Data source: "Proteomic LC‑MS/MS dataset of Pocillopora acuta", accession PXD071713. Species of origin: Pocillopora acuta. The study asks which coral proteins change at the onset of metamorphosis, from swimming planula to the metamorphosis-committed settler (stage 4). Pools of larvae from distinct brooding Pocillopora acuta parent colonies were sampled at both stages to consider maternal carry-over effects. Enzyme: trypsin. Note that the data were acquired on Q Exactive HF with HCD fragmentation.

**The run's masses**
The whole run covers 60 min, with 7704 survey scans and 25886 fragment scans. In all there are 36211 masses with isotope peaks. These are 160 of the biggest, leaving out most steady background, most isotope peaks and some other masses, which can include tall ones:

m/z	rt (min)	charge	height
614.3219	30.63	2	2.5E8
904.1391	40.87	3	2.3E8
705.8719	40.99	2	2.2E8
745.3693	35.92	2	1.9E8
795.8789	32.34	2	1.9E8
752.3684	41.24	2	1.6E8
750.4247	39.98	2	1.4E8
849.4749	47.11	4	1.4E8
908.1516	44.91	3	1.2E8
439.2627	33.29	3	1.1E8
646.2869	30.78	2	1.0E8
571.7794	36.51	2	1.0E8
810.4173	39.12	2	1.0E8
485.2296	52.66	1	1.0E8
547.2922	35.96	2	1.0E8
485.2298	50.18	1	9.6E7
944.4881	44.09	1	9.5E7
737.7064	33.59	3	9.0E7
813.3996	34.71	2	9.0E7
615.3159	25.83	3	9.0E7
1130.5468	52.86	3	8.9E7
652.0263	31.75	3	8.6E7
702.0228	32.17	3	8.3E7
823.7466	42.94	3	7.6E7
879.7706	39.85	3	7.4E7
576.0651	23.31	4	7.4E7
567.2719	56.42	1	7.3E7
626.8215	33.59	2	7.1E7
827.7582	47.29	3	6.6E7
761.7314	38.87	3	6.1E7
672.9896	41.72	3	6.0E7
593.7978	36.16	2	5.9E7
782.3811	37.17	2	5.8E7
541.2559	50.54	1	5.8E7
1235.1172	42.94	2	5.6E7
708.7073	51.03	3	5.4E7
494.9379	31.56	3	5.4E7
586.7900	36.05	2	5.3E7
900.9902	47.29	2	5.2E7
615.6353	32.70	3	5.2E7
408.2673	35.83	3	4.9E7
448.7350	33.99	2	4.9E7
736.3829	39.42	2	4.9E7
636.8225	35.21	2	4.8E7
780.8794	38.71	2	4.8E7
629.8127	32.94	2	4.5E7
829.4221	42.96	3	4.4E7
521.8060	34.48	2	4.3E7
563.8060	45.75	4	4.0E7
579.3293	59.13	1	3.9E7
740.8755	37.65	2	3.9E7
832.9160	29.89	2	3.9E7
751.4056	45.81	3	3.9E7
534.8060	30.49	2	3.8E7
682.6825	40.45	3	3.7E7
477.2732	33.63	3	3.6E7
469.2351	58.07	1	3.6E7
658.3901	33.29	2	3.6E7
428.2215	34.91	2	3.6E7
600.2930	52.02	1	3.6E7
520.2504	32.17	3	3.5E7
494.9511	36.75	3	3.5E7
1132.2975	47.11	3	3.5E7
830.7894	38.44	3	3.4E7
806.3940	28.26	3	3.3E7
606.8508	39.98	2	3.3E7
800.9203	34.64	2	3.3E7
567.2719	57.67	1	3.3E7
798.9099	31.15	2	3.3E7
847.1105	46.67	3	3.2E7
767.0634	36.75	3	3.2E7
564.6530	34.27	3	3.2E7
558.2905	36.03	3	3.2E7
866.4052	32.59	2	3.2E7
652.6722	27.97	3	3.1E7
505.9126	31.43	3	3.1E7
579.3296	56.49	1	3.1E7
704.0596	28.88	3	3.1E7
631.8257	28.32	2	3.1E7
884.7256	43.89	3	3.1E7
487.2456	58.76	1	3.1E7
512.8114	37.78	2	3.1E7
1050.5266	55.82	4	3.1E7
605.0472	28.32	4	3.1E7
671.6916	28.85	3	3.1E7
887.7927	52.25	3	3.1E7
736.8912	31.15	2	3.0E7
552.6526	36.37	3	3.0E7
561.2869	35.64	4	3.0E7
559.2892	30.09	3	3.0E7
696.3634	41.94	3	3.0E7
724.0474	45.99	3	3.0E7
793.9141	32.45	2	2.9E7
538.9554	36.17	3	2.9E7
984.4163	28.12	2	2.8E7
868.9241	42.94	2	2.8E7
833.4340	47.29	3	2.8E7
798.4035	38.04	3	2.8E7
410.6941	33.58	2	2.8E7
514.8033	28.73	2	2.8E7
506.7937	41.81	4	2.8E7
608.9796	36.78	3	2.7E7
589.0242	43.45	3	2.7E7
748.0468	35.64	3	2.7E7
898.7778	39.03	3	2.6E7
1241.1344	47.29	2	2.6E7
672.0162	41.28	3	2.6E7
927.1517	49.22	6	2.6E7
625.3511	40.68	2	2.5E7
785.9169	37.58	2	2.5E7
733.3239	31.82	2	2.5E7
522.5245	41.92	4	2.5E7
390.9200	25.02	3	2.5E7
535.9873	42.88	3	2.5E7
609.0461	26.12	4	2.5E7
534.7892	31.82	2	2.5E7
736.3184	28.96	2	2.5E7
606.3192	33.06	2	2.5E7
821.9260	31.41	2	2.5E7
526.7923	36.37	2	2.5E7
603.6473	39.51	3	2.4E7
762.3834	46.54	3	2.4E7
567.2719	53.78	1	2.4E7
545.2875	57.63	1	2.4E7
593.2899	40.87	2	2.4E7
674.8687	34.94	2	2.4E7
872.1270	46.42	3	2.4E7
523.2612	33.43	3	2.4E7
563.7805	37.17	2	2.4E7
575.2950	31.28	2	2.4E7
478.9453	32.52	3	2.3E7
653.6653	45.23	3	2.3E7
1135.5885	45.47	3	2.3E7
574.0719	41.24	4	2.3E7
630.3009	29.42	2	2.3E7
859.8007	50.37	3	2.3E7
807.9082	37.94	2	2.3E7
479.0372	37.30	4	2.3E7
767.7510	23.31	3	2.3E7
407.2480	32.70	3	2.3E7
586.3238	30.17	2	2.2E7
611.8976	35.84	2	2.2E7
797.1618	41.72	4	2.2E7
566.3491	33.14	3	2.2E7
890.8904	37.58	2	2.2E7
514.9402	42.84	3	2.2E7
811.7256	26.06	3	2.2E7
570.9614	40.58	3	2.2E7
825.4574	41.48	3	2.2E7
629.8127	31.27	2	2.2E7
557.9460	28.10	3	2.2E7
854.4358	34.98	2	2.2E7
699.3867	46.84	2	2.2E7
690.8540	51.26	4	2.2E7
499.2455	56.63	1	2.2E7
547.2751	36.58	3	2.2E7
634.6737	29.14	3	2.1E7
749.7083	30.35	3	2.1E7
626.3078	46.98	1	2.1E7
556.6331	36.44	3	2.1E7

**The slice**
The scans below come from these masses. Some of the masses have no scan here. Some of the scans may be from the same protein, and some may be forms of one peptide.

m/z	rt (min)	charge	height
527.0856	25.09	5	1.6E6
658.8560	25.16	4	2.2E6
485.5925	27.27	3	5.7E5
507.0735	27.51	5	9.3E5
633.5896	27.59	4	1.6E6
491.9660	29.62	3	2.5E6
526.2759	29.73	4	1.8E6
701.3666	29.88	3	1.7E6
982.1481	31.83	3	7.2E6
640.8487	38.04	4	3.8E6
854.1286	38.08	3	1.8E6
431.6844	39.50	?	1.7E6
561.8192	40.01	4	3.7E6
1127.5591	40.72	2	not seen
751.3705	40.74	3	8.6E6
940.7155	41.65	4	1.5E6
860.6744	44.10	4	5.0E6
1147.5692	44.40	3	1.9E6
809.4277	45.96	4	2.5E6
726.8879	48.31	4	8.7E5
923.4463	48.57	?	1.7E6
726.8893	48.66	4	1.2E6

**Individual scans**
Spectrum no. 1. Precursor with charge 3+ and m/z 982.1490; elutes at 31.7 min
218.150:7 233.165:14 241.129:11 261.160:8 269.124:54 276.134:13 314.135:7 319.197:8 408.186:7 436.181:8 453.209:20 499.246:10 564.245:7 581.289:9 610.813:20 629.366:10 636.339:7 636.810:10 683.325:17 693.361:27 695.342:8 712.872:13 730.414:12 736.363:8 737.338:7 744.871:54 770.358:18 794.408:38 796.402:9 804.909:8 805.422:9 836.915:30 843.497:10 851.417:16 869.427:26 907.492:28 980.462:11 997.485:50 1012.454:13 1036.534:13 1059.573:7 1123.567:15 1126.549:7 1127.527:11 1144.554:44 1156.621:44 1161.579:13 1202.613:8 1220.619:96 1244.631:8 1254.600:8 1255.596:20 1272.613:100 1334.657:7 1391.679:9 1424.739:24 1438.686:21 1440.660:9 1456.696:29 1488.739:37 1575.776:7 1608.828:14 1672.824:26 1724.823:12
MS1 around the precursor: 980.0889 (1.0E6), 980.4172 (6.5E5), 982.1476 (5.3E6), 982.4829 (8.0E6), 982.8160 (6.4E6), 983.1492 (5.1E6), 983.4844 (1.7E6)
Identified fragments:
218.15 → y2 +AK
319.20 → y3 +T
636.34 → y6 +GM[+15.9949]L
693.36 → y7 +G
794.41 → y8 +T
907.49 → y9 +L
1036.53 → y10 +E
1123.57 → y11 +S
1220.62 → y12 +P
610.81 → y12++
1334.66 → y13 +N
1391.68 → y14 +G
1488.74 → y15 +P
744.87 → y15++
1575.78 → y16 +S
1672.82 → y17 +P
836.92 → y17++
261.16 → b2 +FL
683.33 → b6
770.36 → b7 +S
869.43 → b8 +V
997.49 → b9 +Q
499.25 → b9++
1144.55 → b10 +F
1272.61 → b11 +Q
636.81 → b11++
1456.70 → b13 +PS
1724.82 → b16 +PGN
1126.55 → b21++
629.37 → y7-CH4SO
730.41 → y8-CH4SO
843.50 → y9-CH4SO
1059.57 → y11-CH4SO
1156.62 → y12-CH4SO
1202.61 → y12-H2O
1424.74 → y15-CH4SO
712.87 → y15-CH4SO++
736.36 → y15-NH3++
1608.83 → y17-CH4SO
851.42 → b8-H2O
980.46 → b9-NH3
1127.53 → b10-NH3
1254.60 → b11-H2O
1255.60 → b11-NH3
1438.69 → b13-H2O
233.17 → a2
269.12 → int. PGN
276.13 → int. QF
314.14 → int. PSE
453.21 → int. PSPGN
Best match: FLNNGHSVQFQPSPGNPSELTGGM[+15.9949]LTAK
Certainty: 99%
Protein: Carbonic anhydrase (PMEA_00002679, A0AAU9WBN4, Pocillopora meandrina)

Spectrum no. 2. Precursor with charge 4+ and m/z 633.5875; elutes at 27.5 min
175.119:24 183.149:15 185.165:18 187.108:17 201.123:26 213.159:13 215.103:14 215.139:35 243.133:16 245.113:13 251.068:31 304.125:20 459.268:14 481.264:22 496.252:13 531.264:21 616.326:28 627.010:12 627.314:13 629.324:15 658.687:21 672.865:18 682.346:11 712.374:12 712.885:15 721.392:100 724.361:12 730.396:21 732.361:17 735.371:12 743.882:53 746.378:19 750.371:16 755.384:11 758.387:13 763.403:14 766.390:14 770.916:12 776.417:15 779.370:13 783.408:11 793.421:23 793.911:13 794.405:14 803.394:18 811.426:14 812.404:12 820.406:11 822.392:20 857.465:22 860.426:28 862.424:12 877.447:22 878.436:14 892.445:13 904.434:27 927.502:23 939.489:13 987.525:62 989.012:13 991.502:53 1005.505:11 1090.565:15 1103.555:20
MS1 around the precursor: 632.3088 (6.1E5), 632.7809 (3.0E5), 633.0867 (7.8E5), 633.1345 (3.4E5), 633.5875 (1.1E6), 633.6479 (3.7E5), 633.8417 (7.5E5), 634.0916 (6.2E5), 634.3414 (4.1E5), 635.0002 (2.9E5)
Identified fragments:
175.12 → y1 +R
459.27 → y4 +NGI
746.38 → y7 +TAD
743.88 → y14++
496.25 → y14+++
793.42 → y15++ +V
857.47 → y16++ +K
987.53 → y18++ +PY
658.69 → y18+++
243.13 → b2 +LE
627.31 → y6-H2O
735.37 → y14-NH3++
783.41 → b14-H2O++
215.14 → a2
Best match: LEDVVPYKVPGRTETVTADNGIR with an M+2 precursor
Certainty: 90%
Protein: Trifunctional enzyme subunit beta, mitochondrial (PMEA_00003639, A0AAU9WAQ3, Pocillopora meandrina)

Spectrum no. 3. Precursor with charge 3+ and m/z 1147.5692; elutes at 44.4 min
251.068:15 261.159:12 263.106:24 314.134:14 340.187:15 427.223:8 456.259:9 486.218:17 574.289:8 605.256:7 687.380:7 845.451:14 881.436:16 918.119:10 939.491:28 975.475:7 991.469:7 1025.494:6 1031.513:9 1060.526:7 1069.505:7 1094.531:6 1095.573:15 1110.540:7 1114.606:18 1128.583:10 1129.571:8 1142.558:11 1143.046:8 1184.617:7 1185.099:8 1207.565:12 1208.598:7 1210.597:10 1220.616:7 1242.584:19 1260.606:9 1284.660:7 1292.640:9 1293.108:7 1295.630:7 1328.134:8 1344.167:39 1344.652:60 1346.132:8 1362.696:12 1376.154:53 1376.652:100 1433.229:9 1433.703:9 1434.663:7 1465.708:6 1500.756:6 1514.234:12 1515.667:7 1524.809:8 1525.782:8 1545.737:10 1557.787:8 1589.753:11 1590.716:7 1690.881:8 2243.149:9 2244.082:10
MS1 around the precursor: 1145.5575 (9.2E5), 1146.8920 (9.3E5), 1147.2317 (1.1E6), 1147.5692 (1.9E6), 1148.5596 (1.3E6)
Identified fragments:
1025.49 → y20++
1142.56 → y22++ +FS
1242.58 → y24++ +AE
1376.15 → y27++ +PAV
1545.74 → y30++ +PEL
261.16 → b2 +FL
574.29 → b5 +SPE
687.38 → b6 +L
1110.54 → y22-CH4SO++
1344.17 → y27-CH4SO++
1376.65 → y27++ isotope
Best match: FLSPELPAVAEFSTGETM[+15.9949]GHSGDRLAAAFGISR with an M+3 precursor
Certainty: 60%
Protein: Trifunctional enzyme subunit beta, mitochondrial (PMEA_00003639, A0AAU9WAQ3, Pocillopora meandrina), if the peptide is right

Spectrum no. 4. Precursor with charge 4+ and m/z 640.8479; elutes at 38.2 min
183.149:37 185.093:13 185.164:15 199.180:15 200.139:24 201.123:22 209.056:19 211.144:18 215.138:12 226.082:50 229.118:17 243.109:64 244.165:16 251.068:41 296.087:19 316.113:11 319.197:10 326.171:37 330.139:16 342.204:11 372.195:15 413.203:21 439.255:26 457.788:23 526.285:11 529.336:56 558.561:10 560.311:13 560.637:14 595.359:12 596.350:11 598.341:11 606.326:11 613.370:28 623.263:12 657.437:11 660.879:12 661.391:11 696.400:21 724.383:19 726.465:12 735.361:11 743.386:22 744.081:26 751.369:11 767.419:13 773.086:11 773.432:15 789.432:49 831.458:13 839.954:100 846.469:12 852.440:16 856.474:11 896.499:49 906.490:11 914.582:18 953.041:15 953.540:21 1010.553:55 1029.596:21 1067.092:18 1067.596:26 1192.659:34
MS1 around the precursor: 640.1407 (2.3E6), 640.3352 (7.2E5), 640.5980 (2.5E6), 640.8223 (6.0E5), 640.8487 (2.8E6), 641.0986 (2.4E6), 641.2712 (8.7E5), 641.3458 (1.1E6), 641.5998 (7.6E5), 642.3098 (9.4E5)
Identified fragments:
319.20 → y3 +TAK
529.34 → y5 +PL
657.44 → y6 +K
457.79 → y9++ +SGL
1029.60 → y10 +D
1192.66 → y11 +Y
660.88 → y12++ +K
696.40 → y13++ +A
789.43 → y15++ +GE
839.95 → y16++ +T
560.31 → y16+++
896.50 → y17++ +I
953.04 → y18++ +L
1010.55 → y19++ +D
1067.09 → y20++ +I
744.08 → y21+++ +P
773.09 → y22+++ +S
243.11 → b2 +NQ
330.14 → b3 +S
200.14 → y2-H2O
201.12 → y2-NH3
226.08 → b2-NH3
751.37 → b7-NH3
183.15 → int. PI-CO
185.09 → int. SP
211.14 → int. PI
215.14 → int. IT
229.12 → int. ID
326.17 → int. PID
342.20 → int. IDL
413.20 → int. SPID
439.26 → int. PIDL
953.54 → y18++ isotope
1067.60 → y20++ isotope
Best match: NQSPIDLITGEAKYDSGLKPLTAK with an M+1 precursor
Certainty: 99%
Protein: Carbonic anhydrase (PMEA_00002679, A0AAU9WBN4, Pocillopora meandrina)

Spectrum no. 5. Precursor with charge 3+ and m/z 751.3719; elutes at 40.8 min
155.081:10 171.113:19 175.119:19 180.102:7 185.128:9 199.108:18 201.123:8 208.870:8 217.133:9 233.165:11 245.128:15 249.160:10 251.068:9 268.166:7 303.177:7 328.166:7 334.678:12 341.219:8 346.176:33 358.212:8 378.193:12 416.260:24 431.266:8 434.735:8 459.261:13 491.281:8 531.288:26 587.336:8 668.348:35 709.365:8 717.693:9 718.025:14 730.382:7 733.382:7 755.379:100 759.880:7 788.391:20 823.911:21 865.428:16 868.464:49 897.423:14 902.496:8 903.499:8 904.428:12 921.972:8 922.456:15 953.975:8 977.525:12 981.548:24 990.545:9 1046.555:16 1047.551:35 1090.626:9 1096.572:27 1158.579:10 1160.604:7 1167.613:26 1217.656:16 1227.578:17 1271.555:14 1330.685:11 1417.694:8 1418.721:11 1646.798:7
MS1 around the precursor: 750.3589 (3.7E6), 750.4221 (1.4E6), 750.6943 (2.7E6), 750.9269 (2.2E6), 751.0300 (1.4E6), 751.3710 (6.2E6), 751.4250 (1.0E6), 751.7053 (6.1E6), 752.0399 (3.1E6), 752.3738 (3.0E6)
Identified fragments:
175.12 → y1 +R
303.18 → y2 +Q
416.26 → y3 +I
531.29 → y4 +D
668.35 → y5 +H
334.68 → y5++
755.38 → y6 +S
378.19 → y6++
868.46 → y7 +L
434.74 → y7++
981.55 → y8 +L
491.28 → y8++
1096.57 → y9 +D
1167.61 → y10 +A
1330.69 → y11 +Y
1417.69 → y12 +S
759.88 → y13++ +T
788.39 → y14++ +G
823.91 → y15++ +A
897.42 → y16++ +M[+15.9949]
953.98 → y17++ +L
717.69 → y19+++ +PF
199.11 → b2 +TP
346.18 → b3 +F
459.26 → b4 +L
1271.56 → b12
865.43 → y16-CH4SO++
921.97 → y17-CH4SO++
328.17 → b3-H2O
904.43 → b9-H2O
171.11 → a2
431.27 → a4
201.12 → int. LS
217.13 → int. PF-CO
245.13 → int. PF
358.21 → int. PFL
718.03 → y19+++ isotope
Best match: TPFLM[+15.9949]AGTSYADLLSHDIQR
Certainty: 99%
Protein: Trifunctional enzyme subunit beta, mitochondrial (PMEA_00003639, A0AAU9WAQ3, Pocillopora meandrina)

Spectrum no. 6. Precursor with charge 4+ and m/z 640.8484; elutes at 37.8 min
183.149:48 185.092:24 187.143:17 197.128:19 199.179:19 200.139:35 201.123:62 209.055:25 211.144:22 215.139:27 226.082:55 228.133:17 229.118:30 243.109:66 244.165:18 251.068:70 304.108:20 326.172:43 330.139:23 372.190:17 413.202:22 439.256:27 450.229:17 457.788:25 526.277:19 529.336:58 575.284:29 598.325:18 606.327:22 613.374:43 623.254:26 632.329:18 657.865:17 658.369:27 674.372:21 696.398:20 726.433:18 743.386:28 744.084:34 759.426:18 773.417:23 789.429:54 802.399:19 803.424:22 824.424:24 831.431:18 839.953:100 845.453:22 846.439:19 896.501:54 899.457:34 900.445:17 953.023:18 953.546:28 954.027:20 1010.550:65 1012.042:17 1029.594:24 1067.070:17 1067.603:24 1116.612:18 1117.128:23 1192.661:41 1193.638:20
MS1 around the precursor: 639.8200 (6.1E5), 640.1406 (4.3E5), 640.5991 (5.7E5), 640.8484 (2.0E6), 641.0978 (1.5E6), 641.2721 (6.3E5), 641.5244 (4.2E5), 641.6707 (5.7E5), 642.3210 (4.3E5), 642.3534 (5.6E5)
Identified fragments:
529.34 → y5
457.79 → y9++
1029.59 → y10 +D
1192.66 → y11 +Y
696.40 → y13++ +AK
789.43 → y15++ +GE
839.95 → y16++ +T
896.50 → y17++ +I
1010.55 → y19++ +DL
744.08 → y21+++ +PI
243.11 → b2 +NQ
330.14 → b3 +S
200.14 → y2-H2O
201.12 → y2-NH3
831.43 → y16-NH3++
226.08 → b2-NH3
326.17 → int. PID
413.20 → int. SPID
439.26 → int. PIDL
Best match: NQSPIDLITGEAKYDSGLKPLTAK with an M+1 precursor
Certainty: 99%
Protein: Carbonic anhydrase (PMEA_00002679, A0AAU9WBN4, Pocillopora meandrina)

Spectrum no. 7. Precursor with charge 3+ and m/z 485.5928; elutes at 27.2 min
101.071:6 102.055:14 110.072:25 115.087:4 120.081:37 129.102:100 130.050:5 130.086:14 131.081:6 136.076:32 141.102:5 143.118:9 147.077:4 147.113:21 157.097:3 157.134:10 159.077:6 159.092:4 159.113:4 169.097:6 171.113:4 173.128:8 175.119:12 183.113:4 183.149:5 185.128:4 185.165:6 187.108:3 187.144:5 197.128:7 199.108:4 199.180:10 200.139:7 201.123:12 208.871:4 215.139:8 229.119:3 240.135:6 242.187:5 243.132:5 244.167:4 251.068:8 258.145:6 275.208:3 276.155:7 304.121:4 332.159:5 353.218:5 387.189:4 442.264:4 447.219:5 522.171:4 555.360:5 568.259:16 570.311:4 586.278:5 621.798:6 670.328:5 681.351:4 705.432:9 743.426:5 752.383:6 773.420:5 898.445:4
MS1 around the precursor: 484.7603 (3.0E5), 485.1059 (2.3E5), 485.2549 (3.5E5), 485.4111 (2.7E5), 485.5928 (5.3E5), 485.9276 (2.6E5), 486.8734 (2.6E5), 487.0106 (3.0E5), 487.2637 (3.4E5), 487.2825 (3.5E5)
Identified fragments:
147.11 → y1 +K
276.16 → y2 +E
568.26 → y4 +YE
681.35 → y5 +I
752.38 → y6 +A
200.14 → b2 +AK
442.26 → b4 +EI
773.42 → b7 +IM[+15.9949]A
129.10 → y1-H2O
130.09 → y1-NH3
258.15 → y2-H2O
387.19 → y3-H2O
183.11 → b2-NH3
102.06 → immonium E
136.08 → immonium Y
Best match: AKEIIM[+15.9949]AIYEEK with an M+1 precursor
Certainty: 99%
Protein: K Homology domain-containing protein (PMEA_00017153, A0AAU9VSH4, Pocillopora meandrina)

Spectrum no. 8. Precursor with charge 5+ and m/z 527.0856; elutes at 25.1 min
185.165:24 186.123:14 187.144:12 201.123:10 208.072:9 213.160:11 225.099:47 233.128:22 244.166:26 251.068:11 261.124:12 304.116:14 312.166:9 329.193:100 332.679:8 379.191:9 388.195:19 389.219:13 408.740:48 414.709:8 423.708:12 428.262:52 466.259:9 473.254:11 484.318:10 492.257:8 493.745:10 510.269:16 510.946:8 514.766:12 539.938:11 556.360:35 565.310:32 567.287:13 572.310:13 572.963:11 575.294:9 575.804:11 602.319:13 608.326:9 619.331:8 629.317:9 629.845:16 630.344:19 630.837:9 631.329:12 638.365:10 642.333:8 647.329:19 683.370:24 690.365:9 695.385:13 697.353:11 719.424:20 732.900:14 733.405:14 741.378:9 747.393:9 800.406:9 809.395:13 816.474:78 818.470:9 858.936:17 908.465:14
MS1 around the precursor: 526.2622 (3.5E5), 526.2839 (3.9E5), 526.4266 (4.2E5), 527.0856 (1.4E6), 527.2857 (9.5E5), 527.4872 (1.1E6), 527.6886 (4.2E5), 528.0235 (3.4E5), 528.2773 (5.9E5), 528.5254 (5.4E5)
Identified fragments:
329.19 → y3 +PGR
428.26 → y4 +V
556.36 → y5 +K
186.12 → y5+++
719.42 → y6 +Y
816.47 → y7 +P
408.74 → y7++
629.85 → y11++
572.31 → y16+++
225.10 → b2 +SH
510.27 → b5 +TLA
647.33 → b6 +H
388.20 → b7++ +Q
423.71 → b8++ +A
630.84 → b13++
809.40 → b16++ +LED
539.94 → b16+++
858.94 → b17++ +V
572.96 → b17+++
908.47 → b18++ +V
312.17 → y3-NH3
492.26 → b5-H2O
629.32 → b6-H2O
379.19 → b7-H2O++
414.71 → b8-H2O++
493.75 → b10-H2O++
800.41 → b16-H2O++
619.33 → a6
233.13 → int. PY-CO
261.12 → int. PY
389.22 → int. PYK
630.34 → y11++ isotope
Best match: SHTLAHQAASAGKLEDVVPYKVPGR
Certainty: 99%
Protein: Trifunctional enzyme subunit beta, mitochondrial (PMEA_00003639, A0AAU9WAQ3, Pocillopora meandrina)

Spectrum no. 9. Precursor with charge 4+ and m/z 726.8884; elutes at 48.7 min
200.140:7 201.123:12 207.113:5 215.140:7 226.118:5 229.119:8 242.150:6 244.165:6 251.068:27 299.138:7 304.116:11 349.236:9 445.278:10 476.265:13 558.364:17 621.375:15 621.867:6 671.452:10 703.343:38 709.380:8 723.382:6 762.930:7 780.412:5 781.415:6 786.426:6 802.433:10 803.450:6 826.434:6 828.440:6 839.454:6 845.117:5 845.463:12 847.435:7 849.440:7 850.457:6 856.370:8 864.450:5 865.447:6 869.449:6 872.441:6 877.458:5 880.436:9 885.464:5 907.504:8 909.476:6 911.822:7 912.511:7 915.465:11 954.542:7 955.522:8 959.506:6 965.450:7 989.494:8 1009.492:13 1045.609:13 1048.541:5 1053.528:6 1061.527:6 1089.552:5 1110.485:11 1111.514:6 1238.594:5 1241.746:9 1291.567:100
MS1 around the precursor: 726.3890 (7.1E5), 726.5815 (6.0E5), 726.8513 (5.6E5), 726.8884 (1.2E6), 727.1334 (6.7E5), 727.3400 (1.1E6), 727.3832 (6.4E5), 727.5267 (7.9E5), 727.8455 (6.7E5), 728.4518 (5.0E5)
Identified fragments:
445.28 → y4
558.36 → y5 +L
671.45 → y6 +I
1089.55 → y19++
242.15 → b3 +AGL
954.54 → b9
915.47 → b16++
709.38 → b7-NH3
Best match: AGLKLQDIDVFEYHEAFAGQILANLK with an M+1 precursor
Certainty: 80%
Close rivals: AGLKLQ[+0.9840]DIDVFEYHEAFAGQILANLK (prob. 10%)
Deamidation and a 13C precursor both add about 1 Da.
Protein: Trifunctional enzyme subunit beta, mitochondrial (PMEA_00003639, A0AAU9WAQ3, Pocillopora meandrina)

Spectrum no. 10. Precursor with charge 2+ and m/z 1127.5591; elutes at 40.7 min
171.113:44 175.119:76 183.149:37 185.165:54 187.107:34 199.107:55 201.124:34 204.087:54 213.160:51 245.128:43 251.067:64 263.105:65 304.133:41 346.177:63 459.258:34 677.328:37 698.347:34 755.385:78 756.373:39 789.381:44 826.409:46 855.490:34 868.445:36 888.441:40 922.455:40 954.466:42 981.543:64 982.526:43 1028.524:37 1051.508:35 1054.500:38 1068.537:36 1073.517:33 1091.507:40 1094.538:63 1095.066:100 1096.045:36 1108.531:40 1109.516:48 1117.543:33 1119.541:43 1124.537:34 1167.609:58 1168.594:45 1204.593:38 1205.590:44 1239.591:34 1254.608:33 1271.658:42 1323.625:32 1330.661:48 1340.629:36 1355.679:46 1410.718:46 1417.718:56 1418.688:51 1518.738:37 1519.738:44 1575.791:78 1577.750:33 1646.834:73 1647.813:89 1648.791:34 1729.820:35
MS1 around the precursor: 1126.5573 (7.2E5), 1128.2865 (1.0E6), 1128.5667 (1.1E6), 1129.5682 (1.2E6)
Identified fragments:
175.12 → y1 +R
755.39 → y6
981.54 → y8 +LL
1167.61 → y10 +AD
1330.66 → y11 +Y
1417.72 → y12 +S
1518.74 → y13 +T
1575.79 → y14 +G
1646.83 → y15 +A
199.11 → b2 +TP
346.18 → b3 +F
459.26 → b4 +L
677.33 → b6 +M[+15.9949]A
171.11 → a2
1117.54 → precursor-H2O++
1519.74 → y13 isotope
Best match: TPFLM[+15.9949]AGTSYADLLSHDIQR with an M+2 precursor
Certainty: 99%
Protein: Trifunctional enzyme subunit beta, mitochondrial (PMEA_00003639, A0AAU9WAQ3, Pocillopora meandrina)

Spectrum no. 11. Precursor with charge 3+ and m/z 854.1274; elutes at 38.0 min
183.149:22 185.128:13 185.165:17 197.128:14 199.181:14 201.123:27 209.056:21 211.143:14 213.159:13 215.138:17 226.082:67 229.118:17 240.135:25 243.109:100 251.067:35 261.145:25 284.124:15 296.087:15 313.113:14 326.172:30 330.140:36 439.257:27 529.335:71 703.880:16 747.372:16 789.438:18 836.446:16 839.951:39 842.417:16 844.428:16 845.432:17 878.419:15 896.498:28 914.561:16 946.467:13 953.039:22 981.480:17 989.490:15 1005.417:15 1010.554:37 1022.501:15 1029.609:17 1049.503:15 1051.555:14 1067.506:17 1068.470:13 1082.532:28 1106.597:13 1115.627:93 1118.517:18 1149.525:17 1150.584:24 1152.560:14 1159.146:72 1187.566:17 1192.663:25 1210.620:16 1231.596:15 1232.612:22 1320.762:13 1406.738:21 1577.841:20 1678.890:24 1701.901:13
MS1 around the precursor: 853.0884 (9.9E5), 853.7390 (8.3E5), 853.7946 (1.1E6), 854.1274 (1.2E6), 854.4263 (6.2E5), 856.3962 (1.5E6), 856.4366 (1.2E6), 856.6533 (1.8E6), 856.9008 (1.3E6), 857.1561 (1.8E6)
Identified fragments:
529.34 → y5
914.56 → y9
1029.61 → y10 +D
1192.66 → y11 +Y
1320.76 → y12 +K
1577.84 → y15 +GEA
789.44 → y15++
1678.89 → y16 +T
839.95 → y16++
896.50 → y17++ +I
953.04 → y18++ +L
1010.55 → y19++ +D
1115.63 → y21++ +PI
1159.15 → y22++ +S
243.11 → b2 +NQ
330.14 → b3 +S
201.12 → y2-NH3
1106.60 → y21-H2O++
226.08 → b2-NH3
313.11 → b3-NH3
1022.50 → b10-NH3
1150.58 → b11-H2O
183.15 → int. PI-CO
197.13 → int. IT-H2O
211.14 → int. PI
215.14 → int. IT
229.12 → int. ID
326.17 → int. PID
439.26 → int. PIDL
Best match: NQSPIDLITGEAKYDSGLKPLTAK with an M+1 precursor
Certainty: 99%
Protein: Carbonic anhydrase (PMEA_00002679, A0AAU9WBN4, Pocillopora meandrina)

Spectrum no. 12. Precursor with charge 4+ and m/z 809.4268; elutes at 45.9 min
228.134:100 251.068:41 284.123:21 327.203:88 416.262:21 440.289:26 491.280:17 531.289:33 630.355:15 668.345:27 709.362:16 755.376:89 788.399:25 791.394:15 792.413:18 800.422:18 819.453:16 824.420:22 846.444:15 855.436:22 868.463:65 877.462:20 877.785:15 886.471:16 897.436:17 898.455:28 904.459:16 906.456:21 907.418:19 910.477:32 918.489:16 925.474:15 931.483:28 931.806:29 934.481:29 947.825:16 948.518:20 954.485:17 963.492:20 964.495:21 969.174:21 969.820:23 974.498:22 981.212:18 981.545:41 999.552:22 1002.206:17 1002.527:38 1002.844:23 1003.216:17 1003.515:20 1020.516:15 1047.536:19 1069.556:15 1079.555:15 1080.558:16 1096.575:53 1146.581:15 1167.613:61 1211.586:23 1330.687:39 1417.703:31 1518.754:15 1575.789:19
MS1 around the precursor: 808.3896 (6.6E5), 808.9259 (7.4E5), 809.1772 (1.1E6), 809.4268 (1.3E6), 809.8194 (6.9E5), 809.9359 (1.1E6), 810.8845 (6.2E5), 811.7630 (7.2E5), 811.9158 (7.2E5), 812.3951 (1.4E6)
Identified fragments:
416.26 → y3 +IQR
531.29 → y4 +D
668.35 → y5 +H
755.38 → y6 +S
868.46 → y7 +L
981.55 → y8 +L
491.28 → y8++
1096.58 → y9 +D
1167.61 → y10 +A
1330.69 → y11 +Y
1417.70 → y12 +S
709.36 → y12++
1518.75 → y13 +T
1575.79 → y14 +G
788.40 → y14++
897.44 → y16++ +M[+15.9949]A
855.44 → y23+++
898.46 → y24+++ +E
931.48 → y25+++ +V
969.17 → y26+++ +L
1002.21 → y27+++ +V
228.13 → b2 +NI
327.20 → b3 +V
440.29 → b4 +L
1079.56 → y9-NH3
1080.56 → y9-NH3 isotope
Best match: NIVLVEGVRTPFLM[+15.9949]AGTSYADLLSHDIQR with an M+3 precursor
Certainty: 98%
Protein: Trifunctional enzyme subunit beta, mitochondrial (PMEA_00003639, A0AAU9WAQ3, Pocillopora meandrina)

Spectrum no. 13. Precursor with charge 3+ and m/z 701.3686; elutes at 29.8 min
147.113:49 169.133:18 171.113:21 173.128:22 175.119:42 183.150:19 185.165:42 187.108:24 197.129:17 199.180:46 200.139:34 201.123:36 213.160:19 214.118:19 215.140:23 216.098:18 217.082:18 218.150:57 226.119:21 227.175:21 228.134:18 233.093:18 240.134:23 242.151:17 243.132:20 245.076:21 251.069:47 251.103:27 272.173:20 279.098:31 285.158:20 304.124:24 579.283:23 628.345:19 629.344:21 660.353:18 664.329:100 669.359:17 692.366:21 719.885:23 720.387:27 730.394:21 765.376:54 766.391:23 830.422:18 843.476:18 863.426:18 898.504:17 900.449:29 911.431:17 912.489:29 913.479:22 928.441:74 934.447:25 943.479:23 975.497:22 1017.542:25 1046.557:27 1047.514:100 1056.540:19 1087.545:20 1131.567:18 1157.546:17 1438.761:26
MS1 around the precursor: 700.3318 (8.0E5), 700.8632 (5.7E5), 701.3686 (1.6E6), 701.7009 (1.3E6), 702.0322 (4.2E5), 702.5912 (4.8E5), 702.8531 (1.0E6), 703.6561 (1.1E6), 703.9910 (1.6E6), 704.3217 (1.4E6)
Identified fragments:
147.11 → y1 +K
218.15 → y2 +A
765.38 → y7
928.44 → y8 +Y
1056.54 → y9 +K
912.49 → y17++
279.10 → b2 +YD
664.33 → b6
1046.56 → b10
669.36 → b12++ +KY
1438.76 → b13 +T
719.89 → b13++
200.14 → y2-H2O
201.12 → y2-NH3
660.35 → b12-H2O++
934.45 → b17-NH3++
251.10 → a2
720.39 → b13++ isotope
Best match: YDSGLKPLTAKYTPFSDAK
Certainty: 90%
Protein: Carbonic anhydrase (PMEA_00002679, A0AAU9WBN4, Pocillopora meandrina)

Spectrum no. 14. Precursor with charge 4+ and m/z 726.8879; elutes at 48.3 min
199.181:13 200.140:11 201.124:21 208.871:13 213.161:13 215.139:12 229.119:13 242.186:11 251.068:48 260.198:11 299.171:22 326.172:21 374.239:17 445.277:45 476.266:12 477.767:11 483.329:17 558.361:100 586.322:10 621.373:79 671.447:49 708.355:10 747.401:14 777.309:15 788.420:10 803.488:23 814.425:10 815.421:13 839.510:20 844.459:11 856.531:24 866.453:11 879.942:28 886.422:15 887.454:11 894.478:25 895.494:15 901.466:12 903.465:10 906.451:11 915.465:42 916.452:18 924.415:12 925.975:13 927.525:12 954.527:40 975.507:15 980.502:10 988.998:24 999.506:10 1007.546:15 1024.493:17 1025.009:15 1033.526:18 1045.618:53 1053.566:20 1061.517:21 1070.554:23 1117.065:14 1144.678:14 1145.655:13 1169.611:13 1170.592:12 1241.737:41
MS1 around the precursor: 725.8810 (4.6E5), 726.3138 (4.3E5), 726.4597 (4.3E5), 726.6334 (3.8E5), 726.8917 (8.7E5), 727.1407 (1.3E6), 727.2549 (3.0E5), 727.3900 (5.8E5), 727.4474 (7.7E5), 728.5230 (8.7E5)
Identified fragments:
260.20 → y2 +LK
374.24 → y3 +N
445.28 → y4 +A
558.36 → y5 +L
671.45 → y6 +I
856.53 → y8 +GQ
1145.66 → y11 +AFA
925.98 → y16++
975.51 → y17++ +V
483.33 → b5
839.51 → b8 +QDI
954.53 → b9 +D
477.77 → b9++
815.42 → b14++
879.94 → b15++ +E
915.47 → b16++ +A
989.00 → b17++ +F
1024.49 → b18++ +A
1117.07 → b20++ +GQ
242.19 → y2-H2O
906.45 → b16-H2O++
299.17 → int. GQI
Best match: AGLKLQDIDVFEYHEAFAGQILANLK with an M+1 precursor
Certainty: 99%
Protein: Trifunctional enzyme subunit beta, mitochondrial (PMEA_00003639, A0AAU9WAQ3, Pocillopora meandrina)

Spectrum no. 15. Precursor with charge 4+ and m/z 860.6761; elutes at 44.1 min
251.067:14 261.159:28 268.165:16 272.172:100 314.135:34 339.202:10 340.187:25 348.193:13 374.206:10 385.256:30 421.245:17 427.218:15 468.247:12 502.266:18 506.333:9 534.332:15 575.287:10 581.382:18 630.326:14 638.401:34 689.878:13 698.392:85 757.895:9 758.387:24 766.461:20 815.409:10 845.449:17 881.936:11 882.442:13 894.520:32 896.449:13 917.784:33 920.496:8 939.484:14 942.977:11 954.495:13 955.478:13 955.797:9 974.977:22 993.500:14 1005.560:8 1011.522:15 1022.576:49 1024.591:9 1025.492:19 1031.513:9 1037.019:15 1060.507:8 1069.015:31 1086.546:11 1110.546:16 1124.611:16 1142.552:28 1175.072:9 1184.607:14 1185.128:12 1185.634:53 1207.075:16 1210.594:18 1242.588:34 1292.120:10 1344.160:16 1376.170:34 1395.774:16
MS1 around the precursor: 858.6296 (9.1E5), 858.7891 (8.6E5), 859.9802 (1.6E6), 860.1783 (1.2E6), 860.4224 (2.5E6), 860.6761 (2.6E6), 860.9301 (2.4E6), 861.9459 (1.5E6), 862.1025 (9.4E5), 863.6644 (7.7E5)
Identified fragments:
757.90 → y15++
881.94 → y17++ +TM[+15.9949]
974.98 → y19++ +GE
1025.49 → y20++ +T
1069.02 → y21++ +S
1142.55 → y22++ +F
1207.08 → y23++ +E
1242.59 → y24++ +A
1292.12 → y25++ +V
1376.17 → y27++ +PA
917.78 → y27+++
955.48 → y28+++ +L
261.16 → b2 +FL
348.19 → b3 +S
942.98 → y19-CH4SO++
993.50 → y20-CH4SO++
1037.02 → y21-CH4SO++
1060.51 → y21-NH3++
1110.55 → y22-CH4SO++
1175.07 → y23-CH4SO++
1210.59 → y24-CH4SO++
268.17 → int. PAV
314.14 → int. SPE
339.20 → int. PAVA
340.19 → int. PEL
427.22 → int. LSPE
468.25 → int. PAVAE
882.44 → y17++ isotope
Best match: FLSPELPAVAEFSTGETM[+15.9949]GHSGDRLAAAFGISR with an M+2 precursor
Certainty: 90%
Protein: Trifunctional enzyme subunit beta, mitochondrial (PMEA_00003639, A0AAU9WAQ3, Pocillopora meandrina)

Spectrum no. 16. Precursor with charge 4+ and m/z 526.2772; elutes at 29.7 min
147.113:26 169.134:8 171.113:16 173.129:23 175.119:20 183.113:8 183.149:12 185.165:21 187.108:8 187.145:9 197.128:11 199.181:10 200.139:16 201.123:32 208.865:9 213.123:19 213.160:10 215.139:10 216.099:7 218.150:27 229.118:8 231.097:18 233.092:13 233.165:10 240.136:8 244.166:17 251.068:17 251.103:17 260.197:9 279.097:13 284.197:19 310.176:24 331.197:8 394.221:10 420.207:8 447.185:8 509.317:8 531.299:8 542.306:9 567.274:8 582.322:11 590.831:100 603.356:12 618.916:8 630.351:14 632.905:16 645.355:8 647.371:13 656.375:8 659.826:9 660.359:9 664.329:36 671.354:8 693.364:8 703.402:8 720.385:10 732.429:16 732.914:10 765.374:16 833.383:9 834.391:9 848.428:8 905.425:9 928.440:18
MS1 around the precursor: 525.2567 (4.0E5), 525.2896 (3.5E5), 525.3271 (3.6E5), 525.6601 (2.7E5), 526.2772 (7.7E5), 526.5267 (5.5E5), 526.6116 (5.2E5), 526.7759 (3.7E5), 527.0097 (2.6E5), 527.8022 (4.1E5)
Same neutral mass as scan 13, in a different charge state and at about the same time. Shared peaks include that scan's b2, b6, y1, y2, y7 and y8.
Identified fragments:
147.11 → y1 +K
218.15 → y2 +A
420.21 → y4 +SD
567.27 → y5 +F
765.37 → y7 +TP
928.44 → y8 +Y
671.35 → y12++
279.10 → b2 +YD
664.33 → b6
200.14 → y2-H2O
201.12 → y2-NH3
660.36 → b12-H2O++
251.10 → a2
447.19 → int. PFSD
Best match: YDSGLKPLTAKYTPFSDAK
Certainty: 99%
Protein: Carbonic anhydrase (PMEA_00002679, A0AAU9WBN4, Pocillopora meandrina)

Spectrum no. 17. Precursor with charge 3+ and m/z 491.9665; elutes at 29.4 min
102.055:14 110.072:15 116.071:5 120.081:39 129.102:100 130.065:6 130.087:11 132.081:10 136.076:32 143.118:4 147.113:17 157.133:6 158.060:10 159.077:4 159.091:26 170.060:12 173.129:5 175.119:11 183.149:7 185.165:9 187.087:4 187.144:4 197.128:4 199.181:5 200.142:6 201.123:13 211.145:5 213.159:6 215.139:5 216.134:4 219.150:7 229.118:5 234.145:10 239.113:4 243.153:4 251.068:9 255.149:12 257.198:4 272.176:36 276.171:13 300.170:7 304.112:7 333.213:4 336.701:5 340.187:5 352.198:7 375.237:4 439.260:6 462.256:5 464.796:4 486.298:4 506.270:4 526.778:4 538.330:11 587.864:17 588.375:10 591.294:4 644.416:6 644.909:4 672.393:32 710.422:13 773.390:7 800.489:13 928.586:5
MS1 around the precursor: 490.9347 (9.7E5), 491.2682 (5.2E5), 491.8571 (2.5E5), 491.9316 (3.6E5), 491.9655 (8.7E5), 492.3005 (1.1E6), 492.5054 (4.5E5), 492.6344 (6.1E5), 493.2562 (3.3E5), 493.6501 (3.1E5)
Identified fragments:
147.11 → y1 +K
234.15 → y2 +S
333.21 → y3 +V
462.26 → y4 +E
672.39 → y6 +PL
336.70 → y6++
800.49 → y7 +K
928.59 → y8 +K
464.80 → y8++
538.33 → y9++ +F
587.86 → y10++ +V
300.17 → b2 +WI
129.10 → y1-H2O
130.09 → y1-NH3
216.13 → y2-H2O
272.18 → a2
340.19 → int. PLE
375.24 → int. VFK
102.06 → immonium E
120.08 → immonium F
159.09 → immonium W
Best match: WIVFKKPLEVSK
Certainty: 99%
Protein: Carbonic anhydrase (PMEA_00002679, A0AAU9WBN4, Pocillopora meandrina)

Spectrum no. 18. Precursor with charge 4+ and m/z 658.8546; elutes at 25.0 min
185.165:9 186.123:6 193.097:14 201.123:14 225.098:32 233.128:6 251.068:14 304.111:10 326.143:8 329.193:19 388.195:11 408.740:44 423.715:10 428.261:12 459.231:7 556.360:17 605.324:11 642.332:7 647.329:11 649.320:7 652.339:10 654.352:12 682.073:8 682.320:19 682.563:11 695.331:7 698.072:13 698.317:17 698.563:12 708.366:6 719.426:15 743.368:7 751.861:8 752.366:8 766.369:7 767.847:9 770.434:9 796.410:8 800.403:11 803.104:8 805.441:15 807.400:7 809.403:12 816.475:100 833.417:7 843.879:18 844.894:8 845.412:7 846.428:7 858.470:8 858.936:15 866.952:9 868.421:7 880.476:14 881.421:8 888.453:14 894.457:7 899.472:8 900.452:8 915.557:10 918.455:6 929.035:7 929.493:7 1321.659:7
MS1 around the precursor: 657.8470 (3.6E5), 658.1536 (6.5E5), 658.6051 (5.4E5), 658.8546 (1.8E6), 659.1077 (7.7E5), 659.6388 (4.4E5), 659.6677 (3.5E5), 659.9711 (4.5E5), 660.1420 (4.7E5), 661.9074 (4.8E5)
Identified fragments:
329.19 → y3 +PGR
428.26 → y4 +V
556.36 → y5 +K
186.12 → y5+++
719.43 → y6 +Y
816.48 → y7 +P
408.74 → y7++
915.56 → y8 +V
803.10 → y23+++
225.10 → b2 +SH
326.14 → b3 +T
647.33 → b6 +LAH
388.20 → b7++ +Q
846.43 → b8 +A
423.72 → b8++
459.23 → b9++ +A
809.40 → b16++
858.94 → b17++ +V
770.43 → y14-NH3++
805.44 → y15-H2O++
743.37 → b15-NH3++
800.40 → b16-H2O++
899.47 → b18-H2O++
654.35 → precursor-NH3++++
Best match: SHTLAHQAASAGKLEDVVPYKVPGR with an M+1 precursor
Certainty: 99%
Protein: Trifunctional enzyme subunit beta, mitochondrial (PMEA_00003639, A0AAU9WAQ3, Pocillopora meandrina)

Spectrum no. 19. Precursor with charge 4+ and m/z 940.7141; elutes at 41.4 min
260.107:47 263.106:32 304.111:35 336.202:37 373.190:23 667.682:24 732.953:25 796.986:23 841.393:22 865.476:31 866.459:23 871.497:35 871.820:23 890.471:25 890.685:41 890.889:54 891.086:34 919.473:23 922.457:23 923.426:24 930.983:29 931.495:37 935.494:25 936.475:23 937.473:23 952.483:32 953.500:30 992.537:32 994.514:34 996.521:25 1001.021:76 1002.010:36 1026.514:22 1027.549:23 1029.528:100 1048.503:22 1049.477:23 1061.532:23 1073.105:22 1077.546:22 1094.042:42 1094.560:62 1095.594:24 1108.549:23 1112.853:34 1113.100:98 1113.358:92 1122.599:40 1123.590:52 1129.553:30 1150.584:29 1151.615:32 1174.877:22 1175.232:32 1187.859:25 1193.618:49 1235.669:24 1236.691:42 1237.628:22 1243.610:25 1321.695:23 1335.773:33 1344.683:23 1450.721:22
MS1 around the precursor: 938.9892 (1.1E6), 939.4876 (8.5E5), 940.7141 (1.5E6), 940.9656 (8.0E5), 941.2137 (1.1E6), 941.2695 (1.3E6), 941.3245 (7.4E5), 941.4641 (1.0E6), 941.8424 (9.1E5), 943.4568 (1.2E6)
Identified fragments:
865.48 → y7
994.51 → y8 +E
1122.60 → y9 +Q
1193.62 → y10 +A
1321.70 → y11 +K
952.48 → y16++
1001.02 → y17++ +P
667.68 → y17+++
1029.53 → y18++ +G
1094.04 → y19++ +E
1150.58 → y20++ +L
1344.68 → y24++
336.20 → b3 +VHV
922.46 → b25+++
Best match: VHVEFSDEKDSVSLEGPPQEVEKAQESLETFIR with an M+1 precursor
Certainty: 90%
Protein: K Homology domain-containing protein (PMEA_00017153, A0AAU9VSH4, Pocillopora meandrina)

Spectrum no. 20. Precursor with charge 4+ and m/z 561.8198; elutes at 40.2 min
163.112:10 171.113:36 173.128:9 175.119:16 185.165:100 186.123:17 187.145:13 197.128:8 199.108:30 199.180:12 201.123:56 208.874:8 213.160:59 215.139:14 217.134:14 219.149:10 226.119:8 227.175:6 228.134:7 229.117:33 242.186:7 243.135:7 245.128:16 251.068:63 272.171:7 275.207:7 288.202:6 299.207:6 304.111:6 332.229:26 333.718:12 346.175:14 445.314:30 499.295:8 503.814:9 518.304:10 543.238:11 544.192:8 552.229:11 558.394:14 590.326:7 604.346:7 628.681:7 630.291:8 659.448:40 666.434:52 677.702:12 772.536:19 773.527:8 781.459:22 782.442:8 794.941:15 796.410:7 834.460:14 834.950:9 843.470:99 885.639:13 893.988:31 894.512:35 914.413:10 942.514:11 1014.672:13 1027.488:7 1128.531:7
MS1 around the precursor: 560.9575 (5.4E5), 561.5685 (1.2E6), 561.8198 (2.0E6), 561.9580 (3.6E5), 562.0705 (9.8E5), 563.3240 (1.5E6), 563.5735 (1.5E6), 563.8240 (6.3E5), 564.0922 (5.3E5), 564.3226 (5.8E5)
Identified fragments:
275.21 → y2 +KK
332.23 → y3 +G
445.31 → y4 +I
558.39 → y5 +I
659.45 → y6 +T
772.54 → y7 +I
1014.67 → y9 +EL
794.94 → y14++
843.47 → y15++ +P
893.99 → y16++ +T
942.51 → y17++ +P
628.68 → y17+++
677.70 → y18+++ +F
213.16 → b2 +IV
834.46 → y15-H2O++
834.95 → y15-NH3++
185.17 → a2
171.11 → int. IG
186.12 → int. GK
187.15 → int. IT-CO
197.13 → int. IT-H2O
199.11 → int. PT
199.18 → int. LI-CO
215.14 → int. IT
217.13 → int. FP-CO
227.18 → int. LI
243.14 → int. EL
245.13 → int. FP
299.21 → int. IGK
346.18 → int. FPT
544.19 → int. PSDED
Best match: IVFPTPSDEDKELITIIGKK with an M+1 precursor
Certainty: 99%
Protein: K Homology domain-containing protein (PMEA_00017153, A0AAU9VSH4, Pocillopora meandrina)

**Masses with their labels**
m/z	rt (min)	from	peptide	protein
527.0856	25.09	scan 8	SHTLAHQAASAGKLEDVVPYKVPGR	Trifunctional enzyme subunit beta, mitochondrial (A0AAU9WAQ3)
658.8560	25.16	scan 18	SHTLAHQAASAGKLEDVVPYKVPGR with an M+1 precursor	Trifunctional enzyme subunit beta, mitochondrial (A0AAU9WAQ3)
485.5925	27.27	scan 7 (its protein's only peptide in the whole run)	AKEIIM[+15.9949]AIYEEK with an M+1 precursor	K Homology domain-containing protein (A0AAU9VSH4) (rests on one peptide)
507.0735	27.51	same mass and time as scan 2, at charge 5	LEDVVPYKVPGRTETVTADNGIR with an M+2 precursor	Trifunctional enzyme subunit beta, mitochondrial (A0AAU9WAQ3)
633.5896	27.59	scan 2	LEDVVPYKVPGRTETVTADNGIR with an M+2 precursor	Trifunctional enzyme subunit beta, mitochondrial (A0AAU9WAQ3)
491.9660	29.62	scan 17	WIVFKKPLEVSK	Carbonic anhydrase (A0AAU9WBN4)
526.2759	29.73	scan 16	YDSGLKPLTAKYTPFSDAK	Carbonic anhydrase (A0AAU9WBN4)
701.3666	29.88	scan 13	YDSGLKPLTAKYTPFSDAK	Carbonic anhydrase (A0AAU9WBN4)
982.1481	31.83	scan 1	FLNNGHSVQFQPSPGNPSELTGGM[+15.9949]LTAK	Carbonic anhydrase (A0AAU9WBN4)
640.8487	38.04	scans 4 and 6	NQSPIDLITGEAKYDSGLKPLTAK with an M+1 precursor	Carbonic anhydrase (A0AAU9WBN4)
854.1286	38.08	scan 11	NQSPIDLITGEAKYDSGLKPLTAK with an M+1 precursor	Carbonic anhydrase (A0AAU9WBN4)
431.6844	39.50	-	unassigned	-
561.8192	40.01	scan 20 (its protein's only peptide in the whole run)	IVFPTPSDEDKELITIIGKK with an M+1 precursor	K Homology domain-containing protein (A0AAU9VSH4) (rests on one peptide)
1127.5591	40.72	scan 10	TPFLM[+15.9949]AGTSYADLLSHDIQR with an M+2 precursor	Trifunctional enzyme subunit beta, mitochondrial (A0AAU9WAQ3)
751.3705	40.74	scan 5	TPFLM[+15.9949]AGTSYADLLSHDIQR	Trifunctional enzyme subunit beta, mitochondrial (A0AAU9WAQ3)
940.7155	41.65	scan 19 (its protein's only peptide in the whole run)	VHVEFSDEKDSVSLEGPPQEVEKAQESLETFIR with an M+1 precursor	K Homology domain-containing protein (A0AAU9VSH4) (rests on one peptide)
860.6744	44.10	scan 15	FLSPELPAVAEFSTGETM[+15.9949]GHSGDRLAAAFGISR with an M+2 precursor	Trifunctional enzyme subunit beta, mitochondrial (A0AAU9WAQ3)
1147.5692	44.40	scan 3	FLSPELPAVAEFSTGETM[+15.9949]GHSGDRLAAAFGISR with an M+3 precursor (uncertain)	Trifunctional enzyme subunit beta, mitochondrial (A0AAU9WAQ3), if the peptide is right
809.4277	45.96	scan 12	NIVLVEGVRTPFLM[+15.9949]AGTSYADLLSHDIQR with an M+3 precursor	Trifunctional enzyme subunit beta, mitochondrial (A0AAU9WAQ3)
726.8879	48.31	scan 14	AGLKLQDIDVFEYHEAFAGQILANLK with an M+1 precursor	Trifunctional enzyme subunit beta, mitochondrial (A0AAU9WAQ3)
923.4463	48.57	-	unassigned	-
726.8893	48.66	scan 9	AGLKLQDIDVFEYHEAFAGQILANLK with an M+1 precursor (uncertain)	Trifunctional enzyme subunit beta, mitochondrial (A0AAU9WAQ3)

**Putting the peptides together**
- Scans 1, 4, 6, 11, 13, 16 and 17: 4 peptides of Carbonic anhydrase (PMEA_00002679, A0AAU9WBN4, Pocillopora meandrina). These scans cover residues 26-85 and 210-221 of its 301 residues.
- Scans 2, 5, 8, 9, 10, 12, 14, 15 and 18: 6 peptides of Trifunctional enzyme subunit beta, mitochondrial (PMEA_00003639, A0AAU9WAQ3, Pocillopora meandrina). These scans cover residues 82-110, 235-267, 277-312 and 396-421 of its 504 residues. Scan 3 may belong here too.
- Scans 7, 19 and 20: 3 peptides of K Homology domain-containing protein (PMEA_00017153, A0AAU9VSH4, Pocillopora meandrina). These scans cover residues 291-302, 408-440 and 772-791 of its 1297 residues.